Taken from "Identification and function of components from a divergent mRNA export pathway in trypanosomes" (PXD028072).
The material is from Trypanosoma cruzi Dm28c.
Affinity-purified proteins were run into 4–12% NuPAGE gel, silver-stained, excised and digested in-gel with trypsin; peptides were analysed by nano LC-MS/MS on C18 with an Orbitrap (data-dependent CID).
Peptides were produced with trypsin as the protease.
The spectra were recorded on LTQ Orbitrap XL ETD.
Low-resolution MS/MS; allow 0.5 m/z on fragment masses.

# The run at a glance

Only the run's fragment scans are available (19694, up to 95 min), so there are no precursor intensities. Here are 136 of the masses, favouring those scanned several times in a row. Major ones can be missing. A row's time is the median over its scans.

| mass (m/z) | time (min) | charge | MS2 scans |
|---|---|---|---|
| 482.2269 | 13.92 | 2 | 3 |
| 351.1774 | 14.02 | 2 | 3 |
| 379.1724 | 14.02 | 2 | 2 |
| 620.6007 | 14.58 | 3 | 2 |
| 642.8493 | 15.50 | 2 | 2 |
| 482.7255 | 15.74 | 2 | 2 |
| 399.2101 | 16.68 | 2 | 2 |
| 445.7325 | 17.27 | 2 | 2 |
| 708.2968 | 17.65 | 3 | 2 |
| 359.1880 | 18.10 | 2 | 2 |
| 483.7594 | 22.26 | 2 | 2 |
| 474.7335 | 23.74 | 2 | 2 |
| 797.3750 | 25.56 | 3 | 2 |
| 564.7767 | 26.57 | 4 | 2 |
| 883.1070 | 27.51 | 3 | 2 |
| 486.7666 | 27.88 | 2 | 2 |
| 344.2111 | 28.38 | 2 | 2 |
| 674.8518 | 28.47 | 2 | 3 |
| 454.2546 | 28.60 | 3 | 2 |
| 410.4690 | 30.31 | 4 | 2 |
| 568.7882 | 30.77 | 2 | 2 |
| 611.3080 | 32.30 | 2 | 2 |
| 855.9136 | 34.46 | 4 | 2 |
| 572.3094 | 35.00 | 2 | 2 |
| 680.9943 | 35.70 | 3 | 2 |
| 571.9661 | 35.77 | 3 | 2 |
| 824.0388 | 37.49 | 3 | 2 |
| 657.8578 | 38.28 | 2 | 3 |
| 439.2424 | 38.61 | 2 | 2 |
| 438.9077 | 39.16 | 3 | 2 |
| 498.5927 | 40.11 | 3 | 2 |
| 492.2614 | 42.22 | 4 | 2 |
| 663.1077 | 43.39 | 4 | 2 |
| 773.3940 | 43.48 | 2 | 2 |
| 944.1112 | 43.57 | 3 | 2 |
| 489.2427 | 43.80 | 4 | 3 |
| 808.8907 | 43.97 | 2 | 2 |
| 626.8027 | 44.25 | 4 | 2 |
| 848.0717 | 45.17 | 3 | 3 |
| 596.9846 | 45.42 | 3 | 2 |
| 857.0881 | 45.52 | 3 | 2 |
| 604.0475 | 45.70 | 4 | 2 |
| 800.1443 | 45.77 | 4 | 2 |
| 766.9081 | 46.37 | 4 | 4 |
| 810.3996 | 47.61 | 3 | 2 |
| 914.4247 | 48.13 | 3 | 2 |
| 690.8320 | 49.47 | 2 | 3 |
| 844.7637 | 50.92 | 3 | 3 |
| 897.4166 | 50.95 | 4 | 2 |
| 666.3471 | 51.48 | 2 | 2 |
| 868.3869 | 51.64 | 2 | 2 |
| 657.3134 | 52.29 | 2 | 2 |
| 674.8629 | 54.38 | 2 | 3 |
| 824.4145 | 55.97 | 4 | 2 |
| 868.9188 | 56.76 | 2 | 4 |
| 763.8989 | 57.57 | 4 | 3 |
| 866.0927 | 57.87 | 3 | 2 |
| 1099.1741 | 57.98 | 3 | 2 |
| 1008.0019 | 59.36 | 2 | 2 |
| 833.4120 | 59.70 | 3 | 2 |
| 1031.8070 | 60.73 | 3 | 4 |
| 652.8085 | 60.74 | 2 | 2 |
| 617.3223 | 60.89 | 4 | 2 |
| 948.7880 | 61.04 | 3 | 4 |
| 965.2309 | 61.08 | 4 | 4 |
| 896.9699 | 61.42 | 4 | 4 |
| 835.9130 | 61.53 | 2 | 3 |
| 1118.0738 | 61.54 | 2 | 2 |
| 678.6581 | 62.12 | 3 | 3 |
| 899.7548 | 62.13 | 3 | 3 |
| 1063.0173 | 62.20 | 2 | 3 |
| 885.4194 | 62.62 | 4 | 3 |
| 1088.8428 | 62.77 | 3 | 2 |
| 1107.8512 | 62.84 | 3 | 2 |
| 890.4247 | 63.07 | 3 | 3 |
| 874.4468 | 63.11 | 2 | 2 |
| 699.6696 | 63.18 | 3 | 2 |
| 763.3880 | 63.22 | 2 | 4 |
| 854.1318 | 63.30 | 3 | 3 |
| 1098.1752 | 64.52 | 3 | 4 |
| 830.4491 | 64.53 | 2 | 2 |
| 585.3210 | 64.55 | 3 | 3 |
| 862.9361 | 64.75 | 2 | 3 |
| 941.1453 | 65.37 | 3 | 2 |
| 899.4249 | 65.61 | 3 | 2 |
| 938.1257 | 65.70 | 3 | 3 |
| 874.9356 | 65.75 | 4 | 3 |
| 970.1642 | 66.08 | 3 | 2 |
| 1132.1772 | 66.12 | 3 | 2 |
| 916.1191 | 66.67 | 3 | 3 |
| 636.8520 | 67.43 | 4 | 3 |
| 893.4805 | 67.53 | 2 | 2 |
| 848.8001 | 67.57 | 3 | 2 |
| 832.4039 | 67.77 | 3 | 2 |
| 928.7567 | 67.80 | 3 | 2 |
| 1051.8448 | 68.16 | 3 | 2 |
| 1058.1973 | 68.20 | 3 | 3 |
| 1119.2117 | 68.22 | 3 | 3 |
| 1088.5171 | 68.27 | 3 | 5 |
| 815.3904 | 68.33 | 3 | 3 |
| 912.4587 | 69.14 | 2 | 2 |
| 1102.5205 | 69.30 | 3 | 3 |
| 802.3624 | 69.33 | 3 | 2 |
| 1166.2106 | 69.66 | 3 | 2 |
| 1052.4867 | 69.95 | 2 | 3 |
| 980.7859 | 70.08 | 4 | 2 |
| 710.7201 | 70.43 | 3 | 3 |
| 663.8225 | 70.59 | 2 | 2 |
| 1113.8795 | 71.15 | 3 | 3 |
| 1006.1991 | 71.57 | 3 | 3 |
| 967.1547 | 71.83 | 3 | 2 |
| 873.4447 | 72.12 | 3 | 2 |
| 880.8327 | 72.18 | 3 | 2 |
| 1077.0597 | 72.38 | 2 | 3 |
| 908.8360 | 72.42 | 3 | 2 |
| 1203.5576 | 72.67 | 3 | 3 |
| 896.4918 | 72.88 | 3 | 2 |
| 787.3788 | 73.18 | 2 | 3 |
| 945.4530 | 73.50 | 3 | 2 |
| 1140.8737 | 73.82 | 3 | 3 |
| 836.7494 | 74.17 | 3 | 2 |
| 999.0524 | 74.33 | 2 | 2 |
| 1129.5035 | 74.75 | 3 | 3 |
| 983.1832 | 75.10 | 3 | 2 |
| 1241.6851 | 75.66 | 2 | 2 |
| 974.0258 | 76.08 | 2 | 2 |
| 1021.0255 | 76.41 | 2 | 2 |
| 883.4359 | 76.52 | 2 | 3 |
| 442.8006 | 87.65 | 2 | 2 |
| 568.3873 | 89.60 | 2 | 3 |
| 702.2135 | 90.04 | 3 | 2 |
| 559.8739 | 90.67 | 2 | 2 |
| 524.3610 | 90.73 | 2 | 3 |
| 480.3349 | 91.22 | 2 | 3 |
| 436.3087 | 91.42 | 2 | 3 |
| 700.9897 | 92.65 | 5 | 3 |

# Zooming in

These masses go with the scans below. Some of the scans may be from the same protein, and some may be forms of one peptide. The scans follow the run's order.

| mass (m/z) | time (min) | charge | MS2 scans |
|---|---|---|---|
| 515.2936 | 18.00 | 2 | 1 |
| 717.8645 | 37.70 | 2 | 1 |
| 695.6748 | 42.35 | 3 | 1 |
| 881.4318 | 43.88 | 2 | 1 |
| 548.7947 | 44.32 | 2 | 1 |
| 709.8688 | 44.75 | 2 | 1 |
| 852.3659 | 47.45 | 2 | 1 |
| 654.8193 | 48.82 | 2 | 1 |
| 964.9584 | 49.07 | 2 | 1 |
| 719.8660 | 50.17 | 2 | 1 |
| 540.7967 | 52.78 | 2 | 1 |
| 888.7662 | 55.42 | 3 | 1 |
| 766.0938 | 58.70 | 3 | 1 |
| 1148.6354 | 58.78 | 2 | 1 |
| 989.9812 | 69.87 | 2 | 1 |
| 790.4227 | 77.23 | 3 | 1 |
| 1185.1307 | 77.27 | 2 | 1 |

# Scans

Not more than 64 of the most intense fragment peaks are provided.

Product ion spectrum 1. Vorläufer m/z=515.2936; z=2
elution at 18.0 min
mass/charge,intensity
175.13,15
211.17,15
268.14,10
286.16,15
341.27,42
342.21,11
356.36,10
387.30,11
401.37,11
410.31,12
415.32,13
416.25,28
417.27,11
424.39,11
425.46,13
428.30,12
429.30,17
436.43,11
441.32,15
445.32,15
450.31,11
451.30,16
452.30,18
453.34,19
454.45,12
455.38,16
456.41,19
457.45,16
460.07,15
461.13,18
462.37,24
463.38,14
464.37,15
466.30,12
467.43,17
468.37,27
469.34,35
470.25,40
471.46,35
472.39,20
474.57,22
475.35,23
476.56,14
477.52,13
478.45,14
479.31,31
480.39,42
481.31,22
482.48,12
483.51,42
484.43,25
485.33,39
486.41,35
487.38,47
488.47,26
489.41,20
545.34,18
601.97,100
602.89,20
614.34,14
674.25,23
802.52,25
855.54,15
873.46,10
Peptide call: ARKEELQR, 0.99
Protein: Putative Trichohyalin (C3747_585g6, A0A2V2URT8)
Assignments:
175.13  y1
211.17  b2-NH3
286.16  y2-NH3
356.36  b3
416.25  y3
468.37  b4-NH3
485.33  b4
545.34  y4
614.34  b5
674.25  y5
802.52  y6
855.54  b7

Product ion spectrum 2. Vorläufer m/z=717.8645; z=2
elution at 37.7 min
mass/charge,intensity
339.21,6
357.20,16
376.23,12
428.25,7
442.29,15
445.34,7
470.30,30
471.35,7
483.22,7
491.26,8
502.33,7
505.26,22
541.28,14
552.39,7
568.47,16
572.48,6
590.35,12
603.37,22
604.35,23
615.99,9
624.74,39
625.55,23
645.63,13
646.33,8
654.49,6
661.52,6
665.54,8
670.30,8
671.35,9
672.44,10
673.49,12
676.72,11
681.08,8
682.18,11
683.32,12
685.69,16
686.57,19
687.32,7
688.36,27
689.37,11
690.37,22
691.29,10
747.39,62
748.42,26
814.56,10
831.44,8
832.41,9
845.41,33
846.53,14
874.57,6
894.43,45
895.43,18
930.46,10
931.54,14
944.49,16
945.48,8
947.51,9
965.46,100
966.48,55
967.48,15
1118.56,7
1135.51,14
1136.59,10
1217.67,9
Peptide call: ADIGIAM(ox)GSGTQVAK, 0.99
Protein: Calcium-transporting ATPase (C4B63_31g80, A0A2V2VAT8)
Assignments:
339.21  b4-H2O
357.20  b4
428.25  y4-NH3
442.29  a5
445.34  y4
470.30  b5
471.35  b5 iso1
483.22  y10++
541.28  b6
568.47  y12++
603.37  y6
624.74  y13++
670.30  b7-H2O
688.36  b7
689.37  b7 iso1
690.37  y7
691.29  y7 iso1
747.39  y8
748.42  y8 iso1
832.41  b9
894.43  y9
895.43  y9 iso1
965.46  y10
966.48  y10 iso1
1135.51  y12
1136.59  y12 iso1
1217.67  b13

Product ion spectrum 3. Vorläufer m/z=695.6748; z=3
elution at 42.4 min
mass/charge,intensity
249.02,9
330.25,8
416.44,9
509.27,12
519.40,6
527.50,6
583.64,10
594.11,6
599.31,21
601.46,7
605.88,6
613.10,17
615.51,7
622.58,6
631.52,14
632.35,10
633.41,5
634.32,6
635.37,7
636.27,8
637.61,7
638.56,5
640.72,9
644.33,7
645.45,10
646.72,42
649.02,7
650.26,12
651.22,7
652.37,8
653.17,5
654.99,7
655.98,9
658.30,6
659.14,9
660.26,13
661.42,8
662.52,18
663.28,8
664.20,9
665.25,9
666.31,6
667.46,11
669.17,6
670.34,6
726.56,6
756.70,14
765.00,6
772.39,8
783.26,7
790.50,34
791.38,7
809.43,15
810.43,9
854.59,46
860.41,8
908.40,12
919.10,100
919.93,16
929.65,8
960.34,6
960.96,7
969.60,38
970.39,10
Peptide call: REEALPIVEEEQRQETE, 0.99
Protein: Putative retrotransposon hot spot (RHS) protein (C4B63_8g572, A0A2V2VT90)
Assignments:
249.02  y2
519.40  b9++
583.64  b10++
599.31  b5
613.10  b15+++
644.33  y5-H2O
646.72  b16+++
662.52  y5
772.39  y6-H2O
790.50  y6 or b13++
809.43  b7
810.43  b7 iso1
854.59  b14++
908.40  b8
919.10  b15++
969.60  b16++

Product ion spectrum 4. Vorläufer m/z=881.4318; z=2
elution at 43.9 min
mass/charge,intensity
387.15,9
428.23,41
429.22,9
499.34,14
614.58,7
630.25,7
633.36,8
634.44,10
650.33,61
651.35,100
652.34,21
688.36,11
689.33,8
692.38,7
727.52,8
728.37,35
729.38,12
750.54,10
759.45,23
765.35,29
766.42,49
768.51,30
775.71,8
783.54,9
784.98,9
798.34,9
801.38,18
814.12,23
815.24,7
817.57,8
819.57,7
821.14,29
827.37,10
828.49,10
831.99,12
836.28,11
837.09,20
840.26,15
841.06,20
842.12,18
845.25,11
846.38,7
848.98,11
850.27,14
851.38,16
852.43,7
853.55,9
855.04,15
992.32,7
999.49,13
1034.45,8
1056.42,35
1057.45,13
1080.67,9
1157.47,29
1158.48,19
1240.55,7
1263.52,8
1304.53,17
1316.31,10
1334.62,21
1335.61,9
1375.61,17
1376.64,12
Peptide call: LIC(cam)AM(ox)TGDGVNDAPALK, 0.99
Protein: Calcium-transporting ATPase (C4B63_31g80, A0A2V2VAT8)
Assignments:
387.15  b3
428.23  y4
429.22  y4 iso1
499.34  y5
688.36  b6-H2O or y14++
728.37  y7
729.38  y7 iso1
768.51  y15++
827.37  y8
999.49  y10
1034.45  b10
1056.42  y11
1057.45  y11 iso1
1157.47  y12
1158.48  y12 iso1
1263.52  b12
1304.53  y13
1334.62  b13
1335.61  b13 iso1
1375.61  y14
1376.64  y14 iso1

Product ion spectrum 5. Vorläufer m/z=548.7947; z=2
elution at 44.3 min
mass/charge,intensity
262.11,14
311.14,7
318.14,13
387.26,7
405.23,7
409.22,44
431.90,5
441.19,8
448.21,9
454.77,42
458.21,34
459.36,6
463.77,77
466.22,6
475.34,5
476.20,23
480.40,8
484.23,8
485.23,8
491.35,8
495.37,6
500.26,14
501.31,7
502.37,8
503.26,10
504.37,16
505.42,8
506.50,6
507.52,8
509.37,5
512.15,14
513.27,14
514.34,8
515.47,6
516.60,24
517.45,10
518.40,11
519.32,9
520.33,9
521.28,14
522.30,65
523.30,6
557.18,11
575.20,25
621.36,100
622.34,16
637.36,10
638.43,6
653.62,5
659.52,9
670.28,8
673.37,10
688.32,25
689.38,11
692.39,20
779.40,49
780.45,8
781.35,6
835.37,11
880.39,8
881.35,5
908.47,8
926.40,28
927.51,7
Peptide call: AVM(ox)SAVLFSR, 0.99
Protein: Calcium-transporting ATPase (C4B63_31g80, A0A2V2VAT8)
Assignments:
262.11  y2
311.14  y5++
318.14  b3
387.26  b4-H2O
405.23  b4
409.22  y3
448.21  a5
454.77  y8-H2O++
458.21  b5-H2O
459.36  b5-H2O iso1
463.77  y8++
476.20  b5
522.30  y4
523.30  y4 iso1
557.18  b6-H2O
575.20  b6
621.36  y5
622.34  y5 iso1
670.28  b7-H2O
688.32  b7
689.38  b7 iso1
692.39  y6
779.40  y7
780.45  y7 iso1
835.37  b8
908.47  y8-H2O
926.40  y8
927.51  y8 iso1

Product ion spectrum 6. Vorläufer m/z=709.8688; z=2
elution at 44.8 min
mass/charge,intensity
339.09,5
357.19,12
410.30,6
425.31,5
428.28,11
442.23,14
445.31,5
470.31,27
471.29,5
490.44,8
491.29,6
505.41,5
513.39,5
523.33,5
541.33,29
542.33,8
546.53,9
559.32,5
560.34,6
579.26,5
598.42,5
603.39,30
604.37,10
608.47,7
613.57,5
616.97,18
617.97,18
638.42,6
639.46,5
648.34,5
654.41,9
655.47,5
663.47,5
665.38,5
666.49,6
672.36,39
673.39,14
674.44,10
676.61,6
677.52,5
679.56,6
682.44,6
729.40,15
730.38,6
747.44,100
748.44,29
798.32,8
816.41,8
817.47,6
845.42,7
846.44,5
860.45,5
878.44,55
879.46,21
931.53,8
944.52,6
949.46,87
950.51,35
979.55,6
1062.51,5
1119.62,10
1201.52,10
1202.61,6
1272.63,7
Against scan 2, this peptide measures about 15.99 Da lighter. Recurring here: scan 2's b4, b5, b6, y4, y6 and y8. Moved by the same mass: scan 2's b7 to 672.36, b9 to 816.41, b13 to 1201.52, y9 to 878.44, y10 to 949.46.
Peptide call: ADIGIAMGSGTQVAK, 0.99
Protein: Calcium-transporting ATPase (C4B63_31g80, A0A2V2VAT8)
Assignments:
357.19  b4
428.28  y4-NH3
442.23  a5
445.31  y4
470.31  b5
471.29  b5 iso1
513.39  a6
523.33  b6-H2O
541.33  b6
542.33  b6 iso1
546.53  y5
560.34  y12++
603.39  y6
604.37  y6 iso1
616.97  y13++
654.41  b7-H2O
672.36  b7
729.40  b8
747.44  y8
748.44  y8 iso1
798.32  b9-H2O
816.41  b9
845.42  a10
860.45  y9-H2O
878.44  y9
879.46  y9 iso1
931.53  y10-H2O
949.46  y10
950.51  y10 iso1
1062.51  y11
1119.62  y12
1201.52  b13
1202.61  b13 iso1
1272.63  b14

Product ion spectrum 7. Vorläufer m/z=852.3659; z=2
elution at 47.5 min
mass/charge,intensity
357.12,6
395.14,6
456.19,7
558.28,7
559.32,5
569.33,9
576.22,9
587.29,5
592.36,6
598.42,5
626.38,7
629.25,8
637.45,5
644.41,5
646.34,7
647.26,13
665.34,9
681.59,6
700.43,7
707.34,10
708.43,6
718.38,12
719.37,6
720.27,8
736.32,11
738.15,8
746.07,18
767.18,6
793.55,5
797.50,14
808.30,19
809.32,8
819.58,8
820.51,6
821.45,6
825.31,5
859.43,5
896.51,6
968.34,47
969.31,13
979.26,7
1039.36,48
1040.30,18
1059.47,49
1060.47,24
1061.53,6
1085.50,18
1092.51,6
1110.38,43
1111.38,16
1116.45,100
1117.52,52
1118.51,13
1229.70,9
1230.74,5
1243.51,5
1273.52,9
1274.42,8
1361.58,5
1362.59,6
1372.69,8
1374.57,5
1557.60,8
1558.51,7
Peptide call: DLTTYAAC(cam)TDMQDAK, 0.99
Protein: Calcium-transporting ATPase (C4B63_31g80, A0A2V2VAT8)
Assignments:
576.22  b5-H2O
592.36  y5
647.26  b6-H2O
665.34  b6
707.34  y6
708.43  y6 iso1
718.38  b7-H2O
719.37  b7-H2O iso1
736.32  b7
808.30  y7
809.32  y7 iso1
968.34  y8
969.31  y8 iso1
1039.36  y9
1040.30  y9 iso1
1092.51  y10-H2O
1110.38  y10
1111.38  y10 iso1
1243.51  b11
1273.52  y11
1274.42  y11 iso1
1374.57  y12
1557.60  b14
1558.51  b14 iso1

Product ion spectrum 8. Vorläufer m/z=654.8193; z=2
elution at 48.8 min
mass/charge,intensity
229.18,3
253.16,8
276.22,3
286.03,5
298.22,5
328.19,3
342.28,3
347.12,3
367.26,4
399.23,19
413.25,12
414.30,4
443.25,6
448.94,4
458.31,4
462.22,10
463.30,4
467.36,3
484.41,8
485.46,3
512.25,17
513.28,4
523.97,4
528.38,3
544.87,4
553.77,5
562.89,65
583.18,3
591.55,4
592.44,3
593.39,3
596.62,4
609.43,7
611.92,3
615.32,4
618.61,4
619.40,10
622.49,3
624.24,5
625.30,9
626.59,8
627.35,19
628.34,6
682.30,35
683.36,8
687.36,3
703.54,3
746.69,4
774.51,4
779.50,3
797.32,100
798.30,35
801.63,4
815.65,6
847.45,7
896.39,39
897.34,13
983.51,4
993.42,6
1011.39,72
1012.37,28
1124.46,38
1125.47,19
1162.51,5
Peptide call: ALIDVDGYDAEK, 0.99
Protein: ATP-dependent protease subunit HslV (TCDM_02252, V5DNH2)
Assignments:
276.22  y2
298.22  b3
347.12  y3
399.23  y7++
413.25  b4
414.30  b4 iso1
462.22  y4
463.30  y4 iso1
484.41  a5
512.25  b5
513.28  b5 iso1
562.89  y10++
619.40  y11++
625.30  y5
627.35  b6
628.34  b6 iso1
682.30  y6
683.36  y6 iso1
797.32  y7
798.30  y7 iso1
847.45  b8
896.39  y8
897.34  y8 iso1
993.42  y9-H2O
1011.39  y9
1012.37  y9 iso1
1124.46  y10
1125.47  y10 iso1
1162.51  b11

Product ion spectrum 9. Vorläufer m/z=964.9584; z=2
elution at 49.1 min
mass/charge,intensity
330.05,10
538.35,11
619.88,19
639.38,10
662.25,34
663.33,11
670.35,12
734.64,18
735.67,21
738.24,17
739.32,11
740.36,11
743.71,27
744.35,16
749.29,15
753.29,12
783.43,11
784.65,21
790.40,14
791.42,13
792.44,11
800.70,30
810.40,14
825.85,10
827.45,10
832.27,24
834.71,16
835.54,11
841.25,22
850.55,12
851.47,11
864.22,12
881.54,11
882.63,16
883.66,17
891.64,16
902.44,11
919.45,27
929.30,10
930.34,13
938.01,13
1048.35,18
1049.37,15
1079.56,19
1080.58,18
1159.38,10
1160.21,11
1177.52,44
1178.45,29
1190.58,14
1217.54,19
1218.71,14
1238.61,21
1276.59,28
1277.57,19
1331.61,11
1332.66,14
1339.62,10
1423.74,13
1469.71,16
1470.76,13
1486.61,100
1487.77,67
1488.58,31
Peptide call: EEALPIVEEEQRQETE, 0.99
Protein: Putative retrotransposon hot spot (RHS) protein (C4B63_8g572, A0A2V2VT90)
Assignments:
330.05  b3
662.25  y5
663.33  y5 iso1
790.40  y6
881.54  b8
891.64  b15++ or y15-H2O++
902.44  y7-NH3
919.45  y7
1048.35  y8
1049.37  y8 iso1
1177.52  y9
1178.45  y9 iso1
1276.59  y10
1277.57  y10 iso1
1423.74  b12
1486.61  y12
1487.77  y12 iso1

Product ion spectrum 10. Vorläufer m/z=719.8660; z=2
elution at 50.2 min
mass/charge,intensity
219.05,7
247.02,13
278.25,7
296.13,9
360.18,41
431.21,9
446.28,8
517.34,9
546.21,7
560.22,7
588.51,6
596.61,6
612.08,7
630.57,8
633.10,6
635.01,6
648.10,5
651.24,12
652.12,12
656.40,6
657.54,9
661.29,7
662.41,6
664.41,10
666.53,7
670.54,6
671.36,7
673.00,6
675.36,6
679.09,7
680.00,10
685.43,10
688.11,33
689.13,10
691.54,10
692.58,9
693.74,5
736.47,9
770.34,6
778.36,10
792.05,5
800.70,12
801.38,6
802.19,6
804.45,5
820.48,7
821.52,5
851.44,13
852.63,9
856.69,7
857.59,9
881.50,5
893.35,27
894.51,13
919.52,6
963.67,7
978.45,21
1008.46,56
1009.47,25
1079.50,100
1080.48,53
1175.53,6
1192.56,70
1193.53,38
Peptide call: M(ox)VLADDNFATVVK, 0.99
Protein: Calcium-transporting ATPase (C4B63_31g80, A0A2V2VAT8)
Assignments:
219.05  a2
247.02  b2
360.18  b3
431.21  b4
446.28  y4
517.34  y5
546.21  b5
661.29  b6
664.41  y6
778.36  y7
893.35  y8
894.51  y8 iso1
1008.46  y9
1009.47  y9 iso1
1079.50  y10
1080.48  y10 iso1
1192.56  y11

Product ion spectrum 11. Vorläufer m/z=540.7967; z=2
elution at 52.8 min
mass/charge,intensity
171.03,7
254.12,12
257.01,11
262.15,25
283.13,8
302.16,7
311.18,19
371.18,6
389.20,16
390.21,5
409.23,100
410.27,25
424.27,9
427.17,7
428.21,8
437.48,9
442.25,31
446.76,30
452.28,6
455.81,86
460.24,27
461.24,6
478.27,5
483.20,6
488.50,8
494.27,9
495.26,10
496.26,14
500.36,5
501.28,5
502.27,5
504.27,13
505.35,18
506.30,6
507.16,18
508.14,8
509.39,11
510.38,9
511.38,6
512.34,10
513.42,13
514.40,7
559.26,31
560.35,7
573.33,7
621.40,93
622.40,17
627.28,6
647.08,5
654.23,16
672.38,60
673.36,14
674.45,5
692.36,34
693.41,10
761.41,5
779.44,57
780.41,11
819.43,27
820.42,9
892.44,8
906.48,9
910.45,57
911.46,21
Compared with scan 5, the neutral mass is about 16.00 Da lighter. The peaks in common include scan 5's y2, y3, y5, y5++, y6 and y7. Shifted by that mass: that scan's b3 to 302.16, b4 to 389.20, b5 to 460.24, b6 to 559.26, b7 to 672.38.
Peptide call: AVMSAVLFSR, 0.99
Protein: Calcium-transporting ATPase (C4B63_31g80, A0A2V2VAT8)
Assignments:
171.03  b2
262.15  y2
302.16  b3
311.18  y5++
371.18  b4-H2O
389.20  b4
409.23  y3
410.27  y3 iso1
442.25  b5-H2O
455.81  y8++
460.24  b5
461.24  b5 iso1
504.27  y4-H2O
505.35  y9++ or y4-NH3
559.26  b6
560.35  b6 iso1
621.40  y5
622.40  y5 iso1
672.38  b7
673.36  b7 iso1
692.36  y6
693.41  y6 iso1
761.41  y7-H2O
779.44  y7
780.41  y7 iso1
819.43  b8
820.42  b8 iso1
892.44  y8-H2O
906.48  b9
910.45  y8
911.46  y8 iso1

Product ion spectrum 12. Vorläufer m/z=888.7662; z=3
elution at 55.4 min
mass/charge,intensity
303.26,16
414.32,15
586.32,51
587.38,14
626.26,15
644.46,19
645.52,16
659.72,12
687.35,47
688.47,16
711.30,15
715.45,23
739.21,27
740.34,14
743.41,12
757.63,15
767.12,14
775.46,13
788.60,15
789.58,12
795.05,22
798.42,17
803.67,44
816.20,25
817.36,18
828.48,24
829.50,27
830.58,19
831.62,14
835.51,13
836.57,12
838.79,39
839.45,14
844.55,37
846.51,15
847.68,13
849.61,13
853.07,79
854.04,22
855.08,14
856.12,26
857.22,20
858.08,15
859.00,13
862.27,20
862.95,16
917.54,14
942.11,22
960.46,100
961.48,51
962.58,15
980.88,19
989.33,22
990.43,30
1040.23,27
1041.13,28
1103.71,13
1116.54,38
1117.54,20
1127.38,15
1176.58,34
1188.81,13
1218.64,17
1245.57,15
Peptide call: TPLNHGLLAGEWMGAGVSGETPADQR, 0.99
Protein: Dipeptidyl-peptidase (TCDM_06384, V5BL63)
Assignments:
303.26  y2
586.32  y5
587.38  y5 iso1
687.35  y6
798.42  y7-H2O
803.67  b16++
828.48  b8-H2O
829.50  b8-NH3
846.51  b8
853.07  b17++
917.54  b9
960.46  y9
961.48  y9 iso1
1040.23  b21++
1103.71  b11
1116.54  y11
1117.54  y11 iso1
1245.57  b25++

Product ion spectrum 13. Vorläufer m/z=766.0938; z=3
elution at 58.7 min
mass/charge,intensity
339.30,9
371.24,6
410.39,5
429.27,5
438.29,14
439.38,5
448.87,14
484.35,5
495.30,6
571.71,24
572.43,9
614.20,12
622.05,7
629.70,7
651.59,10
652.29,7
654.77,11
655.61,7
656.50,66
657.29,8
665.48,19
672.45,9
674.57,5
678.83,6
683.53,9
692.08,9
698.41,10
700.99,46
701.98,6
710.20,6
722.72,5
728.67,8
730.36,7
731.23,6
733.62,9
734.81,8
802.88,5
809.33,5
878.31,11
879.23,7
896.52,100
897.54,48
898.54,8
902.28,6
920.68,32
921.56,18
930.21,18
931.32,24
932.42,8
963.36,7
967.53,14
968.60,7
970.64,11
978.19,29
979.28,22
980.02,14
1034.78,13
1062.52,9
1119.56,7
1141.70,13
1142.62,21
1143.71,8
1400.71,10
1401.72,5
Peptide call: GPAIVGPNPQPETAAPTPLTVLR, 0.90
Protein: Dipeptidyl-peptidase (TCDM_06384, V5BL63)
Assignments:
339.30  b4
438.29  b5
439.38  b5 iso1
448.87  y8++
484.35  y9++
495.30  b6
629.70  b13++
656.50  b14-H2O++
665.48  b14++
683.53  y13++
692.08  b15-H2O++
698.41  y6
700.99  b15++
896.52  y8
897.54  y8 iso1
930.21  y18++
931.32  b10
932.42  b10 iso1
967.53  y9
968.60  y9 iso1
970.64  y19-H2O++
980.02  y19++
1062.52  y21-H2O++
1400.71  b15
1401.72  b15 iso1

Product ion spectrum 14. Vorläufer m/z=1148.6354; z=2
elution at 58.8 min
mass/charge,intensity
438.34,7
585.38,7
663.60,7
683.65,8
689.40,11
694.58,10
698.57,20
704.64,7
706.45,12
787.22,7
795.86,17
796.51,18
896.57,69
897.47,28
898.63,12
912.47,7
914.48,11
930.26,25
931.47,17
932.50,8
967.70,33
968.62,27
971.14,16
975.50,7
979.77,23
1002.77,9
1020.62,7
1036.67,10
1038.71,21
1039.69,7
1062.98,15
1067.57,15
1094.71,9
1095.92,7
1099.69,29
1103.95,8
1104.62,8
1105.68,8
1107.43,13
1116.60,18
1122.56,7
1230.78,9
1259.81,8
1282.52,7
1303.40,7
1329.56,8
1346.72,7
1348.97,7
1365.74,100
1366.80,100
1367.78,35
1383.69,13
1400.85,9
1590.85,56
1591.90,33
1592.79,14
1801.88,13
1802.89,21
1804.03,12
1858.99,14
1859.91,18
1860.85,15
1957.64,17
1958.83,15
The same neutral mass as scan 13, at another charge and at about the same time. The peaks in common include that scan's b5, b15, y6, y8, y9, y13++, y18++ and y19++.
Peptide call: GPAIVGPNPQPETAAPTPLTVLR, 0.90
Protein: Dipeptidyl-peptidase (TCDM_06384, V5BL63)
Assignments:
438.34  b5
683.65  y13++
689.40  b8-NH3
698.57  y6
706.45  b8
787.22  y15-H2O++
795.86  y15++
896.57  y8
897.47  y8 iso1
914.48  b10-NH3
930.26  y18++
967.70  y9
979.77  y19++
1020.62  y10-H2O
1038.71  y10
1039.69  y10 iso1
1122.56  y11-NH3
1329.56  b14
1365.74  y13
1366.80  y13 iso1
1383.69  b15-NH3
1400.85  b15
1590.85  y15
1591.90  y15 iso1
1801.88  y17
1858.99  y18
1859.91  y18 iso1

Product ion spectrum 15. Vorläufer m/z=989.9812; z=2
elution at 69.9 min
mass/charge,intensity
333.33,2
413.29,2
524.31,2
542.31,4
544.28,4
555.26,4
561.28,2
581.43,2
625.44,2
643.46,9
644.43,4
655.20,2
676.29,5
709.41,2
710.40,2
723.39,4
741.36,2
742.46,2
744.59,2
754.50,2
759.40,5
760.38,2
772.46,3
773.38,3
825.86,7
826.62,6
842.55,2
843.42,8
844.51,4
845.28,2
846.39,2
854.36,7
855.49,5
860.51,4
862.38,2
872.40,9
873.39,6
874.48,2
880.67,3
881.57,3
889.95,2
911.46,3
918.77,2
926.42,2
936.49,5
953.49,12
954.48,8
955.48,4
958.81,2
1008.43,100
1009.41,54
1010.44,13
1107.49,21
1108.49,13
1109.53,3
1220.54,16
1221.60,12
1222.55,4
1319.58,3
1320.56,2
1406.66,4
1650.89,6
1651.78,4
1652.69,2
Peptide call: EAQPFSVLVPSNFDDWK, 0.99
Protein: Calcium-transporting ATPase (C4B63_31g80, A0A2V2VAT8)
Assignments:
555.26  b5-H2O
741.36  b7-H2O
759.40  b7
760.38  b7 iso1
825.86  y14++
854.36  b8-H2O
872.40  b8
873.39  b8 iso1
911.46  y7
953.49  b9-H2O
1008.43  y8
1009.41  y8 iso1
1107.49  y9
1108.49  y9 iso1
1220.54  y10
1221.60  y10 iso1
1319.58  y11
1320.56  y11 iso1
1406.66  y12
1650.89  y14
1651.78  y14 iso1

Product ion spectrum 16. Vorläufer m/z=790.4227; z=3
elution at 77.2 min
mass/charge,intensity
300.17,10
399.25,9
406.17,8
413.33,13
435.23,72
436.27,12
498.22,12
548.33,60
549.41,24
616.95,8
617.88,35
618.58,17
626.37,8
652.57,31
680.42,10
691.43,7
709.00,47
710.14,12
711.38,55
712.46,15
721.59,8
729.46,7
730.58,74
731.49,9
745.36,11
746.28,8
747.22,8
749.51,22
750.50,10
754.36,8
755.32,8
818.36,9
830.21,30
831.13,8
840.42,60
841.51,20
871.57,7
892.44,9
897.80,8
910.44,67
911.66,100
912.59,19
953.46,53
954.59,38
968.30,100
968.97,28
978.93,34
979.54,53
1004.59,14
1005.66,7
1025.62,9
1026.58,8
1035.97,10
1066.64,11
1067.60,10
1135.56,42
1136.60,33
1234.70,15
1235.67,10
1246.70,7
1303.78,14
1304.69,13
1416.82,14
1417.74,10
Peptide call: LWLPADDVPQPAILEYIPYR, 0.99
Protein: Dipeptidyl-peptidase (TCDM_06384, V5BL63)
Assignments:
300.17  b2
413.33  b3
435.23  y3
436.27  y3 iso1
548.33  y4
549.41  y4 iso1
616.95  b11++
617.88  y10++
652.57  b12++
709.00  b13++
711.38  y5
712.46  y5 iso1
721.59  y12-H2O++
730.58  y12++
830.21  b15++
840.42  y6
841.51  y6 iso1
892.44  b8-H2O
910.44  b8
911.66  b16++
953.46  y7
954.59  y7 iso1
968.30  b17++
978.93  y17++
1035.97  y18++
1066.64  y8
1135.56  b10
1136.60  b10 iso1
1234.70  y10
1235.67  y10 iso1
1303.78  b12
1304.69  b12 iso1
1416.82  b13
1417.74  b13 iso1

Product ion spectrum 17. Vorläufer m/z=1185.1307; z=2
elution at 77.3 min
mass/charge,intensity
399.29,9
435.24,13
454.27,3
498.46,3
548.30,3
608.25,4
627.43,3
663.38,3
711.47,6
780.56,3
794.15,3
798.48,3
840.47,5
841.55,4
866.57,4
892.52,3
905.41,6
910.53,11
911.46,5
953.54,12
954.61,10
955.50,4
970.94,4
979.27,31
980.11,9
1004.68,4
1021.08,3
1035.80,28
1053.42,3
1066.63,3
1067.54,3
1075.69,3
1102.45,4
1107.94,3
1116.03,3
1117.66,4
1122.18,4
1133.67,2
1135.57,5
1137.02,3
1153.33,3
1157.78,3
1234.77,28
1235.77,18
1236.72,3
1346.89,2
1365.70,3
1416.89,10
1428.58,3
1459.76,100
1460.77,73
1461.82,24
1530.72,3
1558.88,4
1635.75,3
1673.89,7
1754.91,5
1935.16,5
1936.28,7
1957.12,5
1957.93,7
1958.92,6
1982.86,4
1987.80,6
The same neutral mass as scan 16, at another charge and at about the same time. Shared peaks include that scan's y4, y5, y6, y7, y8, y10, y17++ and y18++.
Peptide call: LWLPADDVPQPAILEYIPYR, 0.99
Protein: Dipeptidyl-peptidase (TCDM_06384, V5BL63)
Assignments:
435.24  y3
548.30  y4
711.47  y5
840.47  y6
841.55  y6 iso1
892.52  b8-H2O
910.53  b8
911.46  b8 iso1
953.54  y7
979.27  y17++
1035.80  y18++
1066.63  y8
1117.66  b10-H2O
1135.57  b10
1234.77  y10
1235.77  y10 iso1
1416.89  b13
1459.76  y12
1460.77  y12 iso1
1558.88  y13
1673.89  y14
1935.16  b17
1936.28  b17 iso1
1957.12  y17
1957.93  y17 iso1

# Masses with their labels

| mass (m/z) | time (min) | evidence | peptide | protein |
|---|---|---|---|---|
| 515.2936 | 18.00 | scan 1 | ARKEELQR | Putative Trichohyalin (A0A2V2URT8) |
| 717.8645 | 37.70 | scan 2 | ADIGIAM(ox)GSGTQVAK | Calcium-transporting ATPase (A0A2V2VAT8) |
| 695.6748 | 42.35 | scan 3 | REEALPIVEEEQRQETE | Putative retrotransposon hot spot (RHS) protein (A0A2V2VT90) |
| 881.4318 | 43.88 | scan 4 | LIC(cam)AM(ox)TGDGVNDAPALK | Calcium-transporting ATPase (A0A2V2VAT8) |
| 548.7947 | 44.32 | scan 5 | AVM(ox)SAVLFSR | Calcium-transporting ATPase (A0A2V2VAT8) |
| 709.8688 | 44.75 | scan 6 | ADIGIAMGSGTQVAK | Calcium-transporting ATPase (A0A2V2VAT8) |
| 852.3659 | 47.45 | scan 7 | DLTTYAAC(cam)TDMQDAK | Calcium-transporting ATPase (A0A2V2VAT8) |
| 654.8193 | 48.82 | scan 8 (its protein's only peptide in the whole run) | ALIDVDGYDAEK | ATP-dependent protease subunit HslV (V5DNH2) (rests on one peptide) |
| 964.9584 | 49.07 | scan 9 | EEALPIVEEEQRQETE | Putative retrotransposon hot spot (RHS) protein (A0A2V2VT90) |
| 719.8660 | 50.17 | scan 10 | M(ox)VLADDNFATVVK | Calcium-transporting ATPase (A0A2V2VAT8) |
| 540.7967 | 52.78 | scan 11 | AVMSAVLFSR | Calcium-transporting ATPase (A0A2V2VAT8) |
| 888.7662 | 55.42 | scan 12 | TPLNHGLLAGEWMGAGVSGETPADQR | Dipeptidyl-peptidase (V5BL63) |
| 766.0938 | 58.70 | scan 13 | GPAIVGPNPQPETAAPTPLTVLR | Dipeptidyl-peptidase (V5BL63) |
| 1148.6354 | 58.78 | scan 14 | GPAIVGPNPQPETAAPTPLTVLR | Dipeptidyl-peptidase (V5BL63) |
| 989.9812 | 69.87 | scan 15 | EAQPFSVLVPSNFDDWK | Calcium-transporting ATPase (A0A2V2VAT8) |
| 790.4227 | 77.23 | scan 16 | LWLPADDVPQPAILEYIPYR | Dipeptidyl-peptidase (V5BL63) |
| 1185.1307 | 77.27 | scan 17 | LWLPADDVPQPAILEYIPYR | Dipeptidyl-peptidase (V5BL63) |

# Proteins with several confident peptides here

- Scans 2, 4, 5, 6, 7, 10, 11 and 15: 6 peptides of Calcium-transporting ATPase (C4B63_31g80, A0A2V2VAT8). These scans cover residues 663-672, 690-706, 708-722, 727-739, 859-873 and 958-974 of its 1006 residues.
- Scans 3 and 9: 2 peptides of Putative retrotransposon hot spot (RHS) protein (C4B63_8g572, A0A2V2VT90). These scans cover residues 903-919 of its 919 residues.
- Scans 12, 13, 14, 16 and 17: 3 peptides of Dipeptidyl-peptidase (TCDM_06384, V5BL63). These scans cover residues 33-52, 373-398 and 534-556 of its 677 residues.